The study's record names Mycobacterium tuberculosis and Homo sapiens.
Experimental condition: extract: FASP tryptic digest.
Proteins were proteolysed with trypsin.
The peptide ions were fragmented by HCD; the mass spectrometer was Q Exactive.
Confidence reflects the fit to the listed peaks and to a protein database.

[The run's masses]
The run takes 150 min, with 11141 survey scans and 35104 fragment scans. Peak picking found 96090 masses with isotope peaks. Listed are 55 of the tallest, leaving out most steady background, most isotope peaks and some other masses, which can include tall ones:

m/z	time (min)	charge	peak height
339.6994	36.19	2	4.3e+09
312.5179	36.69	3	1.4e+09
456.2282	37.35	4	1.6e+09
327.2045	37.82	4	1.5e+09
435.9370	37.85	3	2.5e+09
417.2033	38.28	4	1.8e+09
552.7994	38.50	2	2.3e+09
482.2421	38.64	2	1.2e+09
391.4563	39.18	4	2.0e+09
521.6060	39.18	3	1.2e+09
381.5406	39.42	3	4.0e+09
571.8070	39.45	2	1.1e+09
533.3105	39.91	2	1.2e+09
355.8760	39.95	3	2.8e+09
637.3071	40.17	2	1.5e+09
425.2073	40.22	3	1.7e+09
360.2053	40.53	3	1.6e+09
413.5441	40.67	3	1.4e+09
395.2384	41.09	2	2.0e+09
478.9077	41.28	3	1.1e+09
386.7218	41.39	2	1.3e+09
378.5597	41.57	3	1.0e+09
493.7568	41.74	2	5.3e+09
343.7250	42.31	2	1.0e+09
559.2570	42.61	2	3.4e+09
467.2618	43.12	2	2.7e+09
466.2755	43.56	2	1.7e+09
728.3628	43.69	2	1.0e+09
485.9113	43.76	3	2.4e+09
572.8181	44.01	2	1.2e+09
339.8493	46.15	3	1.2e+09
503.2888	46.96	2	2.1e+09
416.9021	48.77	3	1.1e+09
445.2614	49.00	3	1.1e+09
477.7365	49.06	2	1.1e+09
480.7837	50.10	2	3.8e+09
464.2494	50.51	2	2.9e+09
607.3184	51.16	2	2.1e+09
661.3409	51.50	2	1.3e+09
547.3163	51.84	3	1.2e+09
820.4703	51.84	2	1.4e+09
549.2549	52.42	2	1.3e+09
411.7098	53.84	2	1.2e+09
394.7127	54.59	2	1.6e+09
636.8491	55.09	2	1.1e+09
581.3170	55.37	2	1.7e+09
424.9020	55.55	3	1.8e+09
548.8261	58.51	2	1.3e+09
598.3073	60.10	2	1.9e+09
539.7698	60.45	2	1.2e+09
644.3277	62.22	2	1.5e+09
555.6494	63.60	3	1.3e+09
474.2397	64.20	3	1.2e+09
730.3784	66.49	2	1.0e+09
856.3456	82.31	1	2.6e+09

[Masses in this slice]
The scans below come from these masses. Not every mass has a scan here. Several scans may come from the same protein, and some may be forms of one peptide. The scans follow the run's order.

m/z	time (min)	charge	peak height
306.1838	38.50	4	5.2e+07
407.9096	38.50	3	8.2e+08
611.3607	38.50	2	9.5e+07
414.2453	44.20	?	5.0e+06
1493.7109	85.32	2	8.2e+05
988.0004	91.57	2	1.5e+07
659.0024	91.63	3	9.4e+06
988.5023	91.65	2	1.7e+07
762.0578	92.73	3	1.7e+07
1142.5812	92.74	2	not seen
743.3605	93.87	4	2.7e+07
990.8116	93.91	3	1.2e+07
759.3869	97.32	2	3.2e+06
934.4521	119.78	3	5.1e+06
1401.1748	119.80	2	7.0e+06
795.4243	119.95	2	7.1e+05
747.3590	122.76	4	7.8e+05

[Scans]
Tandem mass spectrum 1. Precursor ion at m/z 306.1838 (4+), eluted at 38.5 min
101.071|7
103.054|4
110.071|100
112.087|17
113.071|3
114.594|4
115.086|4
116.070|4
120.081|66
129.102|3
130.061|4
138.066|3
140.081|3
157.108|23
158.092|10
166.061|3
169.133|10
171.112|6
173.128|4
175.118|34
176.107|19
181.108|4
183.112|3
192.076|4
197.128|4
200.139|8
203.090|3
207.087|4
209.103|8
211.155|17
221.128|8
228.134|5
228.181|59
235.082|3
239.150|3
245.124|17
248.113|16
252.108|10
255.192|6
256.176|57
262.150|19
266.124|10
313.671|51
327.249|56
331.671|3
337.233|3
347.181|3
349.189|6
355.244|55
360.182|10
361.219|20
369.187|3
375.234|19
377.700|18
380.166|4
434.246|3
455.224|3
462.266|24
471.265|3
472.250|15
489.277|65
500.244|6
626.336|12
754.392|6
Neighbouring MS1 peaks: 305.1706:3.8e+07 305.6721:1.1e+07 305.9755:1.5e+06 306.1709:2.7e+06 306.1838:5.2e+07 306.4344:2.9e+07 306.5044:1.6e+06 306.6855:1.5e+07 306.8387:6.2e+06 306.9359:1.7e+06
Assignments: [(175.118, "y(1)"), (262.150, "y(2)"), (375.234, "y(3)"), (489.277, "y(4)"), (626.336, "y(5)"), (313.671, "y(5)^2"), (349.189, "y(6)^2"), (754.392, "y(7)"), (377.700, "y(7)^2"), (434.246, "y(8)^2"), (256.176, "b(2)"), (355.244, "b(3)"), (157.108, "y(1)-H2O"), (158.092, "y(1)-NH3"), (245.124, "y(2)-NH3"), (471.265, "y(4)-H2O"), (472.250, "y(4)-NH3"), (369.187, "y(7)-NH3^2"), (239.150, "b(2)-NH3"), (120.081, "b(2)-NH3^2"), (337.233, "b(3)-H2O"), (228.181, "a(2)"), (327.249, "a(3)"), (171.112, "int(LG)"), (181.108, "int(AH-CO)"), (200.139, "int(NL-CO)"), (209.103, "int(AH)"), (228.134, "int(NL)"), (252.108, "int(HN)"), (266.124, "int(GAH)"), (380.166, "int(GAHN)"), (110.071, "Imm-H"), (112.087, "Imm-R-NH3")]
Potential peptides:
#1 RVVLGAHNLSR: 0.99

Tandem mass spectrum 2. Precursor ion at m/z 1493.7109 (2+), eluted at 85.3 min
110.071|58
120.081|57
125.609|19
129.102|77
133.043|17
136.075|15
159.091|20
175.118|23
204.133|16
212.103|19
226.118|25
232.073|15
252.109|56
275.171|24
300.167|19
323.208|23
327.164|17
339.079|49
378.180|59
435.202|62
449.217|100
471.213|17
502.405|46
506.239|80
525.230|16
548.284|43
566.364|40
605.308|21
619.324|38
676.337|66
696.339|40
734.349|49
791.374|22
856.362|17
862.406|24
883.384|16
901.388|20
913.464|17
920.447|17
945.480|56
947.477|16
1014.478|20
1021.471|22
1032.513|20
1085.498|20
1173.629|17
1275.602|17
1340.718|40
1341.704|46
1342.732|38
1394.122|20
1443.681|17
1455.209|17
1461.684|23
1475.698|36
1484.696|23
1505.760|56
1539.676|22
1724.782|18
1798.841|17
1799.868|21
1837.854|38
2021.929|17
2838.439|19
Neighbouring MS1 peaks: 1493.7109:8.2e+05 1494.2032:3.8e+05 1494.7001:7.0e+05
Assignments: [(175.118, "y(1)"), (252.109, "b(3)"), (901.388, "b(9)"), (1014.478, "b(10)"), (1443.681, "b(14)"), (883.384, "b(9)-H2O"), (1484.696, "p-H2O^2"), (110.071, "Imm-H"), (120.081, "Imm-F"), (133.043, "Imm-C(cam)")]
Potential peptides:
#1 GGHFC(cam)GATLIAPNFVM(ox)SAAHC(cam)VANVNVR: 0.60
#2 something unlisted: 0.40

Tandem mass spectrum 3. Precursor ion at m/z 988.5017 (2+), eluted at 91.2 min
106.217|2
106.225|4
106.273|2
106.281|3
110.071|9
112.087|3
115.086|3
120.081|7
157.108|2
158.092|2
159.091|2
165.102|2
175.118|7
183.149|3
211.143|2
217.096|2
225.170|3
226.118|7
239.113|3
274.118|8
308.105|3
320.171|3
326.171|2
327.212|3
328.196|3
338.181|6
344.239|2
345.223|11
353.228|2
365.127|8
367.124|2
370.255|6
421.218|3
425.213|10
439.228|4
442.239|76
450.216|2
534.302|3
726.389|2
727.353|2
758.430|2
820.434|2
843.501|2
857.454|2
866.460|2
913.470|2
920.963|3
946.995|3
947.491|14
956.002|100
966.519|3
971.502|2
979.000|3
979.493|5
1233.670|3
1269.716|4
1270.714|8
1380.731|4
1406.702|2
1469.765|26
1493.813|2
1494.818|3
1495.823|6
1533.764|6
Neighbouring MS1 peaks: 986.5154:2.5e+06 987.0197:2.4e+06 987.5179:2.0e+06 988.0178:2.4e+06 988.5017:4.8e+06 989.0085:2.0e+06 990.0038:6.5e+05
Assignments: [(175.118, "y(1)"), (345.223, "y(3)"), (758.430, "y(7)"), (1533.764, "y(14)"), (327.212, "b(3)"), (442.239, "b(4)"), (726.389, "b(7)"), (157.108, "y(1)-H2O"), (158.092, "y(1)-NH3"), (328.196, "y(3)-NH3"), (1469.765, "y(14)-CH4SO"), (425.213, "b(4)-NH3"), (956.002, "p-CH4SO^2"), (979.000, "p-H2O^2"), (979.493, "p-NH3^2"), (112.087, "Imm-R-NH3"), (159.091, "Imm-W")]
Potential peptides:
#1 RLGN(deam)GVQC(cam)LAM(ox)GWGLLGR with an M+1 precursor: 0.55
#2 something unlisted: 0.45

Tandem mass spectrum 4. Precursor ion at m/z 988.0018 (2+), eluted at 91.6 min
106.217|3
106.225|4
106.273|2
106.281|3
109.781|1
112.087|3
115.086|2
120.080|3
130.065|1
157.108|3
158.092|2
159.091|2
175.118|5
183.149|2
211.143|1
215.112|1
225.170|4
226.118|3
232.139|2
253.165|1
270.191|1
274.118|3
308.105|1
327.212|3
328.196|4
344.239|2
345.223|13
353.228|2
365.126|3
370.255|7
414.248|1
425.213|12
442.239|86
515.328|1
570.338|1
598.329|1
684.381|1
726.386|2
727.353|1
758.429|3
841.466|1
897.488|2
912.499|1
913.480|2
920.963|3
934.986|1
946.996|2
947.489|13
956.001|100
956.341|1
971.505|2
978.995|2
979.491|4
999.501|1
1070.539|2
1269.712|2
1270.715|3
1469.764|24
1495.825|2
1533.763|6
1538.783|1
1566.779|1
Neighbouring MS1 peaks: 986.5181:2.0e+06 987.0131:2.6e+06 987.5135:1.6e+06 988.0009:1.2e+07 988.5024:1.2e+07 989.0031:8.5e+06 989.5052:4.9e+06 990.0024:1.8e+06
Assignments: [(175.118, "y(1)"), (232.139, "y(2)"), (345.223, "y(3)"), (515.328, "y(5)"), (758.429, "y(7)"), (1533.763, "y(14)"), (270.191, "b(2)"), (327.212, "b(3)"), (442.239, "b(4)"), (598.329, "b(6)"), (726.386, "b(7)"), (999.501, "b(9)"), (1070.539, "b(10)"), (157.108, "y(1)-H2O"), (158.092, "y(1)-NH3"), (215.112, "y(2)-NH3"), (328.196, "y(3)-NH3"), (684.381, "y(6)-NH3"), (841.466, "y(8)-CH4SO"), (912.499, "y(9)-CH4SO"), (1469.764, "y(14)-CH4SO"), (253.165, "b(2)-NH3"), (425.213, "b(4)-NH3"), (1566.779, "b(15)-CH4SO"), (971.505, "a(9)"), (956.001, "p-CH4SO^2"), (978.995, "p-H2O^2"), (979.491, "p-NH3^2"), (112.087, "Imm-R-NH3"), (159.091, "Imm-W")]
Potential peptides:
#1 RLGN(deam)GVQC(cam)LAM(ox)GWGLLGR: 0.99

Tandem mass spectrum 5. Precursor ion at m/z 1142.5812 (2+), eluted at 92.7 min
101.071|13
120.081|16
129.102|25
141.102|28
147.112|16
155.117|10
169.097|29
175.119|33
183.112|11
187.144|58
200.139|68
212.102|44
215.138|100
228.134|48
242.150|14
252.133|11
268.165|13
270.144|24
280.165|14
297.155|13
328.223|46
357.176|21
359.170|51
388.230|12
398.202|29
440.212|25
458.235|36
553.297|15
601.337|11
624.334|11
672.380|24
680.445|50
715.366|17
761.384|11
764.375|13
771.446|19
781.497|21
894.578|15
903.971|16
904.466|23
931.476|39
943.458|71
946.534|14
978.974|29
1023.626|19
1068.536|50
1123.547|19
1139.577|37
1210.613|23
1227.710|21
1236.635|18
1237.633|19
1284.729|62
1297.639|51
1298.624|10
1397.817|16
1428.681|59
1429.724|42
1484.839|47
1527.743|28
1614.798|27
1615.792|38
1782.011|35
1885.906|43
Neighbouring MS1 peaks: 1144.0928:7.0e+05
Assignments: [(175.119, "y(1)"), (388.230, "y(3)"), (601.337, "y(5)"), (672.380, "y(6)"), (771.446, "y(7)"), (931.476, "y(8)"), (1068.536, "y(9)"), (1139.577, "y(10)"), (1210.613, "y(11)"), (1297.639, "y(12)"), (1428.681, "y(13)"), (1527.743, "y(14)"), (764.375, "y(14)^2"), (1885.906, "y(17)"), (943.458, "y(17)^2"), (978.974, "y(18)^2"), (215.138, "b(2)"), (328.223, "b(3)"), (187.144, "a(2)"), (141.102, "int(AP-CO)"), (169.097, "int(AP)"), (212.102, "int(PN)"), (359.170, "int(PNF)"), (120.081, "Imm-F")]
Potential peptides:
#1 TLIAPNFVMSAAHC(cam)VANVNVR: 0.99

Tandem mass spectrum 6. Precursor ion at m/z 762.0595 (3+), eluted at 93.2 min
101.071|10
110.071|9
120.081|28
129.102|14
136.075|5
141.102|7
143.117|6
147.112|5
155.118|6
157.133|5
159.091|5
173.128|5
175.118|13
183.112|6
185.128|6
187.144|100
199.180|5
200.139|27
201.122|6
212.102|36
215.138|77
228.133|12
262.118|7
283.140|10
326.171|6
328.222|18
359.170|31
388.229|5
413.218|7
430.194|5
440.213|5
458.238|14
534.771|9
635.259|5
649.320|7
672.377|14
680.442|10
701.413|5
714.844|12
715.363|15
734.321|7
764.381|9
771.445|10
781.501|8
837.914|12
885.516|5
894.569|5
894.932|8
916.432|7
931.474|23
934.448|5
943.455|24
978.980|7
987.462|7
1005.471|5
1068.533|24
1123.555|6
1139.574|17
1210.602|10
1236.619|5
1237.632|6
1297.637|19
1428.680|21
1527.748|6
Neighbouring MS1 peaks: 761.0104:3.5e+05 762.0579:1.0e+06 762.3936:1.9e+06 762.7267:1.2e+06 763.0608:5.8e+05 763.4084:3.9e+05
The same neutral mass as scan 5, in a different charge state and at about the same time. Recurring here: that scan's y(10), y(11), y(12), y(13), y(14), y(14)^2, y(17)^2 and y(18)^2.
Assignments: [(175.118, "y(1)"), (388.229, "y(3)"), (672.377, "y(6)"), (771.445, "y(7)"), (931.474, "y(8)"), (1068.533, "y(9)"), (534.771, "y(9)^2"), (1139.574, "y(10)"), (1210.602, "y(11)"), (1297.637, "y(12)"), (649.320, "y(12)^2"), (1428.680, "y(13)"), (714.844, "y(13)^2"), (1527.748, "y(14)"), (764.381, "y(14)^2"), (837.914, "y(15)^2"), (894.932, "y(16)^2"), (943.455, "y(17)^2"), (978.980, "y(18)^2"), (215.138, "b(2)"), (328.222, "b(3)"), (934.448, "y(17)-H2O^2"), (187.144, "a(2)"), (157.133, "int(IA-CO)"), (185.128, "int(IA)"), (212.102, "int(PN)"), (262.118, "int(NF)"), (283.140, "int(APN)"), (359.170, "int(PNF)"), (458.238, "int(PNFV)"), (110.071, "Imm-H"), (120.081, "Imm-F")]
Potential peptides:
#1 TLIAPNFVMSAAHC(cam)VANVNVR: 0.99

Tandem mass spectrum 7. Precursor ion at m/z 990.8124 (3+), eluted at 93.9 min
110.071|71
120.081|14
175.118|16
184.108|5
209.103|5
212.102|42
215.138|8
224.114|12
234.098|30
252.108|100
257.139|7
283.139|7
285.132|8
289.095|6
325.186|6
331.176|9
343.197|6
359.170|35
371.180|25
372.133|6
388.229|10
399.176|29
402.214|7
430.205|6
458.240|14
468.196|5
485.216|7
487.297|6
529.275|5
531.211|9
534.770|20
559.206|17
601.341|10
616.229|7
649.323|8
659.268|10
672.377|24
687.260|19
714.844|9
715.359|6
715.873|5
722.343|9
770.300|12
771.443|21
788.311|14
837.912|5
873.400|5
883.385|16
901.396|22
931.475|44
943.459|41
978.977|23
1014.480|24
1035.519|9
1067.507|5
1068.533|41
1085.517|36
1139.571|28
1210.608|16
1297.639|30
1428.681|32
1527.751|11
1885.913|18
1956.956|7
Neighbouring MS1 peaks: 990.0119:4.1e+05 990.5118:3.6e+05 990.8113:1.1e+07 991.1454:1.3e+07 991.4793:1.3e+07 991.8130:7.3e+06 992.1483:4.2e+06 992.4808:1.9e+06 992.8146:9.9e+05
Compared with scan 6, this peptide measures about 686.26 Da heavier. Recurring here: that scan's y(12), y(12)^2, y(13), y(13)^2, y(14), y(15)^2, y(17)^2 and y(18)^2. Shifted by that mass: that scan's b(2) to 901.396 (b(9) here), b(3) to 1014.480 (b(10) here).
Assignments: [(175.118, "y(1)"), (388.229, "y(3)"), (487.297, "y(4)"), (601.341, "y(5)"), (672.377, "y(6)"), (771.443, "y(7)"), (931.475, "y(8)"), (1068.533, "y(9)"), (534.770, "y(9)^2"), (1139.571, "y(10)"), (1210.608, "y(11)"), (1297.639, "y(12)"), (649.323, "y(12)^2"), (1428.681, "y(13)"), (714.844, "y(13)^2"), (1527.751, "y(14)"), (837.912, "y(15)^2"), (1885.913, "y(17)"), (943.459, "y(17)^2"), (1956.956, "y(18)"), (978.977, "y(18)^2"), (1035.519, "y(19)^2"), (252.108, "b(3)"), (399.176, "b(4)"), (559.206, "b(5)"), (616.229, "b(6)"), (687.260, "b(7)"), (788.311, "b(8)"), (901.396, "b(9)"), (1014.480, "b(10)"), (1085.517, "b(11)"), (722.343, "b(14)^2"), (234.098, "b(3)-H2O"), (770.300, "b(8)-H2O"), (883.385, "b(9)-H2O"), (1067.507, "b(11)-H2O"), (224.114, "a(3)"), (371.180, "a(4)"), (531.211, "a(5)"), (659.268, "a(7)"), (873.400, "a(9)"), (184.108, "int(PN-CO)"), (209.103, "int(AH)"), (212.102, "int(PN)"), (215.138, "int(TL)"), (257.139, "int(HF-CO)"), (283.139, "int(APN)"), (285.132, "int(HF)"), (289.095, "int(C(cam)GA)"), (343.197, "int(GATL)"), (359.170, "int(PNF)"), (430.205, "int(APNF)"), (458.240, "int(PNFV)"), (110.071, "Imm-H"), (120.081, "Imm-F")]
Potential peptides:
#1 GGHFC(cam)GATLIAPNFVMSAAHC(cam)VANVNVR: 0.99

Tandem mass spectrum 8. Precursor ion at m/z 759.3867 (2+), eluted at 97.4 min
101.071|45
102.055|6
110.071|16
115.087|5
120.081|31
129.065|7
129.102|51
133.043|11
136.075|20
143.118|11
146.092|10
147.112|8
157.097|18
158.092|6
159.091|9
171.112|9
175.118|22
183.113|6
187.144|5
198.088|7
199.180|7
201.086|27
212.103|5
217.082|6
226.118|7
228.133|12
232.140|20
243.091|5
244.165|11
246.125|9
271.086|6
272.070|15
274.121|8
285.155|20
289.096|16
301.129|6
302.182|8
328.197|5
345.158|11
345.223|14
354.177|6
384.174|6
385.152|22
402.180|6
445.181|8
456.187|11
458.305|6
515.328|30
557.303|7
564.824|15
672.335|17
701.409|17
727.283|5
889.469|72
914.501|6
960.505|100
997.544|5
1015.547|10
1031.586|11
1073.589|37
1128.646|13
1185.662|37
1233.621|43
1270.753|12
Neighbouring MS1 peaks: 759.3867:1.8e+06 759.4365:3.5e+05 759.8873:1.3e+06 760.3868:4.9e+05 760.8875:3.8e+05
Relative to scan 4, this peptide measures about 457.23 Da lighter. Recurring here: scan 4's y(1), y(2), y(3) and y(5).
Assignments: [(175.118, "y(1)"), (232.140, "y(2)"), (345.223, "y(3)"), (458.305, "y(4)"), (515.328, "y(5)"), (701.409, "y(6)"), (889.469, "y(8)"), (960.505, "y(9)"), (1073.589, "y(10)"), (1233.621, "y(11)"), (157.097, "b(2)"), (285.155, "b(3)"), (445.181, "b(4)"), (158.092, "y(1)-NH3"), (328.197, "y(3)-NH3"), (129.102, "a(2)"), (143.118, "int(GL-CO)"), (171.112, "int(GL)"), (228.133, "int(VQ)"), (246.125, "int(C(cam)L-CO)"), (274.121, "int(C(cam)L)"), (289.096, "int(QC(cam))"), (301.129, "int(GWG)"), (345.158, "int(C(cam)LA)"), (402.180, "int(QC(cam)L)"), (101.071, "Imm-Q"), (133.043, "Imm-C(cam)"), (159.091, "Imm-W")]
Potential peptides:
#1 GVQC(cam)LAMGWGLLGR: 0.99

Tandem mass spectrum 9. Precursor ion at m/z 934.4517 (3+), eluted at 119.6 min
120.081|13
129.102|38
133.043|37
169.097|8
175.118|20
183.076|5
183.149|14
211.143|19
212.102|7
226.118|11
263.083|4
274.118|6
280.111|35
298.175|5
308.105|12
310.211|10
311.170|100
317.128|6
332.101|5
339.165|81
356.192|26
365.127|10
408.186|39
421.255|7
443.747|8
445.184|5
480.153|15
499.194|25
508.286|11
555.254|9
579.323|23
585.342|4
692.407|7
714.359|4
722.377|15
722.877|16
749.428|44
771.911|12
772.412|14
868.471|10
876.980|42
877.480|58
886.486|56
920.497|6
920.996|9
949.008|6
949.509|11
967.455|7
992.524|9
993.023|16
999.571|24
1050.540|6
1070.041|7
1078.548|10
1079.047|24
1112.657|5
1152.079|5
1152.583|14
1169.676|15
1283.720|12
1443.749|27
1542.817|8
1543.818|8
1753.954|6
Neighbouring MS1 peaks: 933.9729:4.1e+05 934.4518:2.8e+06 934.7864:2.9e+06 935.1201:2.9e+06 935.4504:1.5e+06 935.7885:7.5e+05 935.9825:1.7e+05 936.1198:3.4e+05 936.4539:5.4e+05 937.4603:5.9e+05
Assignments: [(175.118, "y(1)"), (421.255, "y(3)"), (508.286, "y(4)"), (579.323, "y(5)"), (692.407, "y(6)"), (749.428, "y(7)"), (886.486, "y(8)"), (443.747, "y(8)^2"), (999.571, "y(9)"), (1112.657, "y(10)"), (1169.676, "y(11)"), (585.342, "y(11)^2"), (1283.720, "y(12)"), (1443.749, "y(13)"), (722.377, "y(13)^2"), (1542.817, "y(14)"), (771.911, "y(14)^2"), (876.980, "y(16)^2"), (920.497, "y(17)^2"), (949.008, "y(18)^2"), (992.524, "y(19)^2"), (1078.548, "y(21)^2"), (1152.079, "y(22)^2"), (183.076, "b(2)"), (339.165, "b(4)"), (499.194, "b(5)"), (868.471, "y(8)-H2O"), (1070.041, "y(21)-NH3^2"), (212.102, "a(3)"), (311.170, "a(4)"), (183.149, "int(PL-CO)"), (211.143, "int(PL)"), (280.111, "int(C(cam)F-CO)"), (298.175, "int(SPL)"), (308.105, "int(C(cam)F)"), (310.211, "int(PLV)"), (317.128, "int(GVC(cam))"), (332.101, "int(C(cam)NG)"), (365.127, "int(C(cam)FG)"), (445.184, "int(C(cam)NGL)"), (480.153, "int(C(cam)FGD)"), (120.081, "Imm-F"), (133.043, "Imm-C(cam)"), (722.877, "y(13)^2 isotope"), (772.412, "y(14)^2 isotope"), (877.480, "y(16)^2 isotope"), (920.996, "y(17)^2 isotope"), (949.509, "y(18)^2 isotope"), (993.023, "y(19)^2 isotope"), (1079.047, "y(21)^2 isotope"), (1543.818, "y(14) isotope")]
Potential peptides:
#1 (pyro)-QAGVC(cam)FGDSGSPLVC(cam)NGLIHGIASFVR: 0.99

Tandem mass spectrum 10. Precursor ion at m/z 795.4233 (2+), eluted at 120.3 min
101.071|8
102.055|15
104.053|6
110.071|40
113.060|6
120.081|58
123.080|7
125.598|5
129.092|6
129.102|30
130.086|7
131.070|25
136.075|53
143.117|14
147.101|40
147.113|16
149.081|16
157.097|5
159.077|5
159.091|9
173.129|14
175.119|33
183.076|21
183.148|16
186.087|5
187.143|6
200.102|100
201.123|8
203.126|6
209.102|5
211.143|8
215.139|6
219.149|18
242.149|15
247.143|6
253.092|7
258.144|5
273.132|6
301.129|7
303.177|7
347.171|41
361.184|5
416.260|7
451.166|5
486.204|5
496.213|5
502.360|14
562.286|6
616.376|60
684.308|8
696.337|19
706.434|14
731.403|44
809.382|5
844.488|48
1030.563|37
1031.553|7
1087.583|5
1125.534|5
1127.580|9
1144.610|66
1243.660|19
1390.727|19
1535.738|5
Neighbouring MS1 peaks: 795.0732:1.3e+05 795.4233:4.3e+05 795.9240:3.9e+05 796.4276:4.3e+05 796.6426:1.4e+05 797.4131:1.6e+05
Assignments: [(175.119, "y(1)"), (303.177, "y(2)"), (416.260, "y(3)"), (616.376, "y(5)"), (731.403, "y(6)"), (844.488, "y(7)"), (1030.563, "y(8)"), (1144.610, "y(9)"), (200.102, "b(2)"), (347.171, "b(3)"), (1127.580, "y(9)-NH3"), (183.076, "b(2)-NH3"), (173.129, "int(SI-CO)"), (201.123, "int(SI)"), (219.149, "int(FV-CO)"), (242.149, "int(IQ)"), (247.143, "int(FV)"), (273.132, "int(NW-CO)"), (301.129, "int(NW)"), (361.184, "int(FVN)"), (101.071, "Imm-Q"), (120.081, "Imm-F"), (159.091, "Imm-W")]
Potential peptides:
#1 AQFVNWIDSIIQR: 0.99

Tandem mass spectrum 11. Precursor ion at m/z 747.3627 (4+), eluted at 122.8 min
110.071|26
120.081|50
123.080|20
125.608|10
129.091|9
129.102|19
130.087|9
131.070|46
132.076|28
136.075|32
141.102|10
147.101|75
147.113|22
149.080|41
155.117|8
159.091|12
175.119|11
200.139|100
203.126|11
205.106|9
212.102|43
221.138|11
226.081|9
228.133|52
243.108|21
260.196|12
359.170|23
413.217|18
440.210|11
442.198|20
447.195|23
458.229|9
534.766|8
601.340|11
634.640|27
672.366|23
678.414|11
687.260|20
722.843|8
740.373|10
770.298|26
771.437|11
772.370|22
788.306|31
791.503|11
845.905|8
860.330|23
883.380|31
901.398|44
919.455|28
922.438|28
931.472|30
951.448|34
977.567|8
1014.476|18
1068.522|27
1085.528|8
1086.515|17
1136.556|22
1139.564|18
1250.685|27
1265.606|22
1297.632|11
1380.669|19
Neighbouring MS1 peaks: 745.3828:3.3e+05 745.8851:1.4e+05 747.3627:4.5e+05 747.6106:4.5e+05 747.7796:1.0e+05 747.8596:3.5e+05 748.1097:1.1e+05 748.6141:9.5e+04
Compared with scan 7, the neutral mass is about 16.01 Da heavier. Recurring here: scan 7's y(5), y(6), y(7), y(8), y(9), y(9)^2, y(10) and y(12). Moved by the same mass, divided by the ion's charge: scan 7's y(13)^2 to 722.843, y(15)^2 to 845.905, y(17)^2 to 951.448.
Assignments: [(175.119, "y(1)"), (601.340, "y(5)"), (672.366, "y(6)"), (771.437, "y(7)"), (931.472, "y(8)"), (1068.522, "y(9)"), (534.766, "y(9)^2"), (1139.564, "y(10)"), (1297.632, "y(12)"), (722.843, "y(13)^2"), (772.370, "y(14)^2"), (845.905, "y(15)^2"), (951.448, "y(17)^2"), (634.640, "y(17)^3"), (687.260, "b(7)"), (788.306, "b(8)"), (901.398, "b(9)"), (1014.476, "b(10)"), (1085.528, "b(11)"), (1380.669, "y(13)-CH4SO"), (740.373, "y(14)-CH4SO^2"), (919.455, "y(17)-CH4SO^2"), (770.298, "b(8)-H2O"), (883.380, "b(9)-H2O"), (442.198, "b(9)-H2O^2"), (359.170, "int(PNF)"), (110.071, "Imm-H"), (120.081, "Imm-F")]
Potential peptides:
#1 GGHFC(cam)GATLIAPNFVM(ox)SAAHC(cam)VANVNVR: 0.99

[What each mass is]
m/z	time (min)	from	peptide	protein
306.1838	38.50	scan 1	RVVLGAHNLSR	ELANE
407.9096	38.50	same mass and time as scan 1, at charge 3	RVVLGAHNLSR	ELANE
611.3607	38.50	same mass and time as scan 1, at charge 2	RVVLGAHNLSR	ELANE
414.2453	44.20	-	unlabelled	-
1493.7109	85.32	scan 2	GGHFC(cam)GATLIAPNFVM(ox)SAAHC(cam)VANVNVR (uncertain)	ELANE, if the peptide is right
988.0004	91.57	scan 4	RLGN(deam)GVQC(cam)LAM(ox)GWGLLGR	ELANE
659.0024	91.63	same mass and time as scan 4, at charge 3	RLGN(deam)GVQC(cam)LAM(ox)GWGLLGR	ELANE
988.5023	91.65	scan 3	RLGN(deam)GVQC(cam)LAM(ox)GWGLLGR with an M+1 precursor (uncertain)	ELANE, if the peptide is right
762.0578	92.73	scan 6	TLIAPNFVMSAAHC(cam)VANVNVR	ELANE
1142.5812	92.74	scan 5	TLIAPNFVMSAAHC(cam)VANVNVR	ELANE
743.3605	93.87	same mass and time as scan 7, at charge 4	GGHFC(cam)GATLIAPNFVMSAAHC(cam)VANVNVR	ELANE
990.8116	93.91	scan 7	GGHFC(cam)GATLIAPNFVMSAAHC(cam)VANVNVR	ELANE
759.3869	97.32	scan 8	GVQC(cam)LAMGWGLLGR	ELANE
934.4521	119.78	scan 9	(pyro)-QAGVC(cam)FGDSGSPLVC(cam)NGLIHGIASFVR	ELANE
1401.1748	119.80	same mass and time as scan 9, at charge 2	(pyro)-QAGVC(cam)FGDSGSPLVC(cam)NGLIHGIASFVR	ELANE
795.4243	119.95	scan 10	AQFVNWIDSIIQR	ELANE
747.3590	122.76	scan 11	GGHFC(cam)GATLIAPNFVM(ox)SAAHC(cam)VANVNVR	ELANE

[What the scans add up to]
- Scans 1, 4, 5, 6, 7, 8, 9, 10 and 11: 7 peptides of Neutrophil elastase (ELANE, P08246). These scans cover residues 51-78, 81-91, 144-161, 194-220 and 236-248 of its 267 residues. Scans 2 and 3 may belong here too.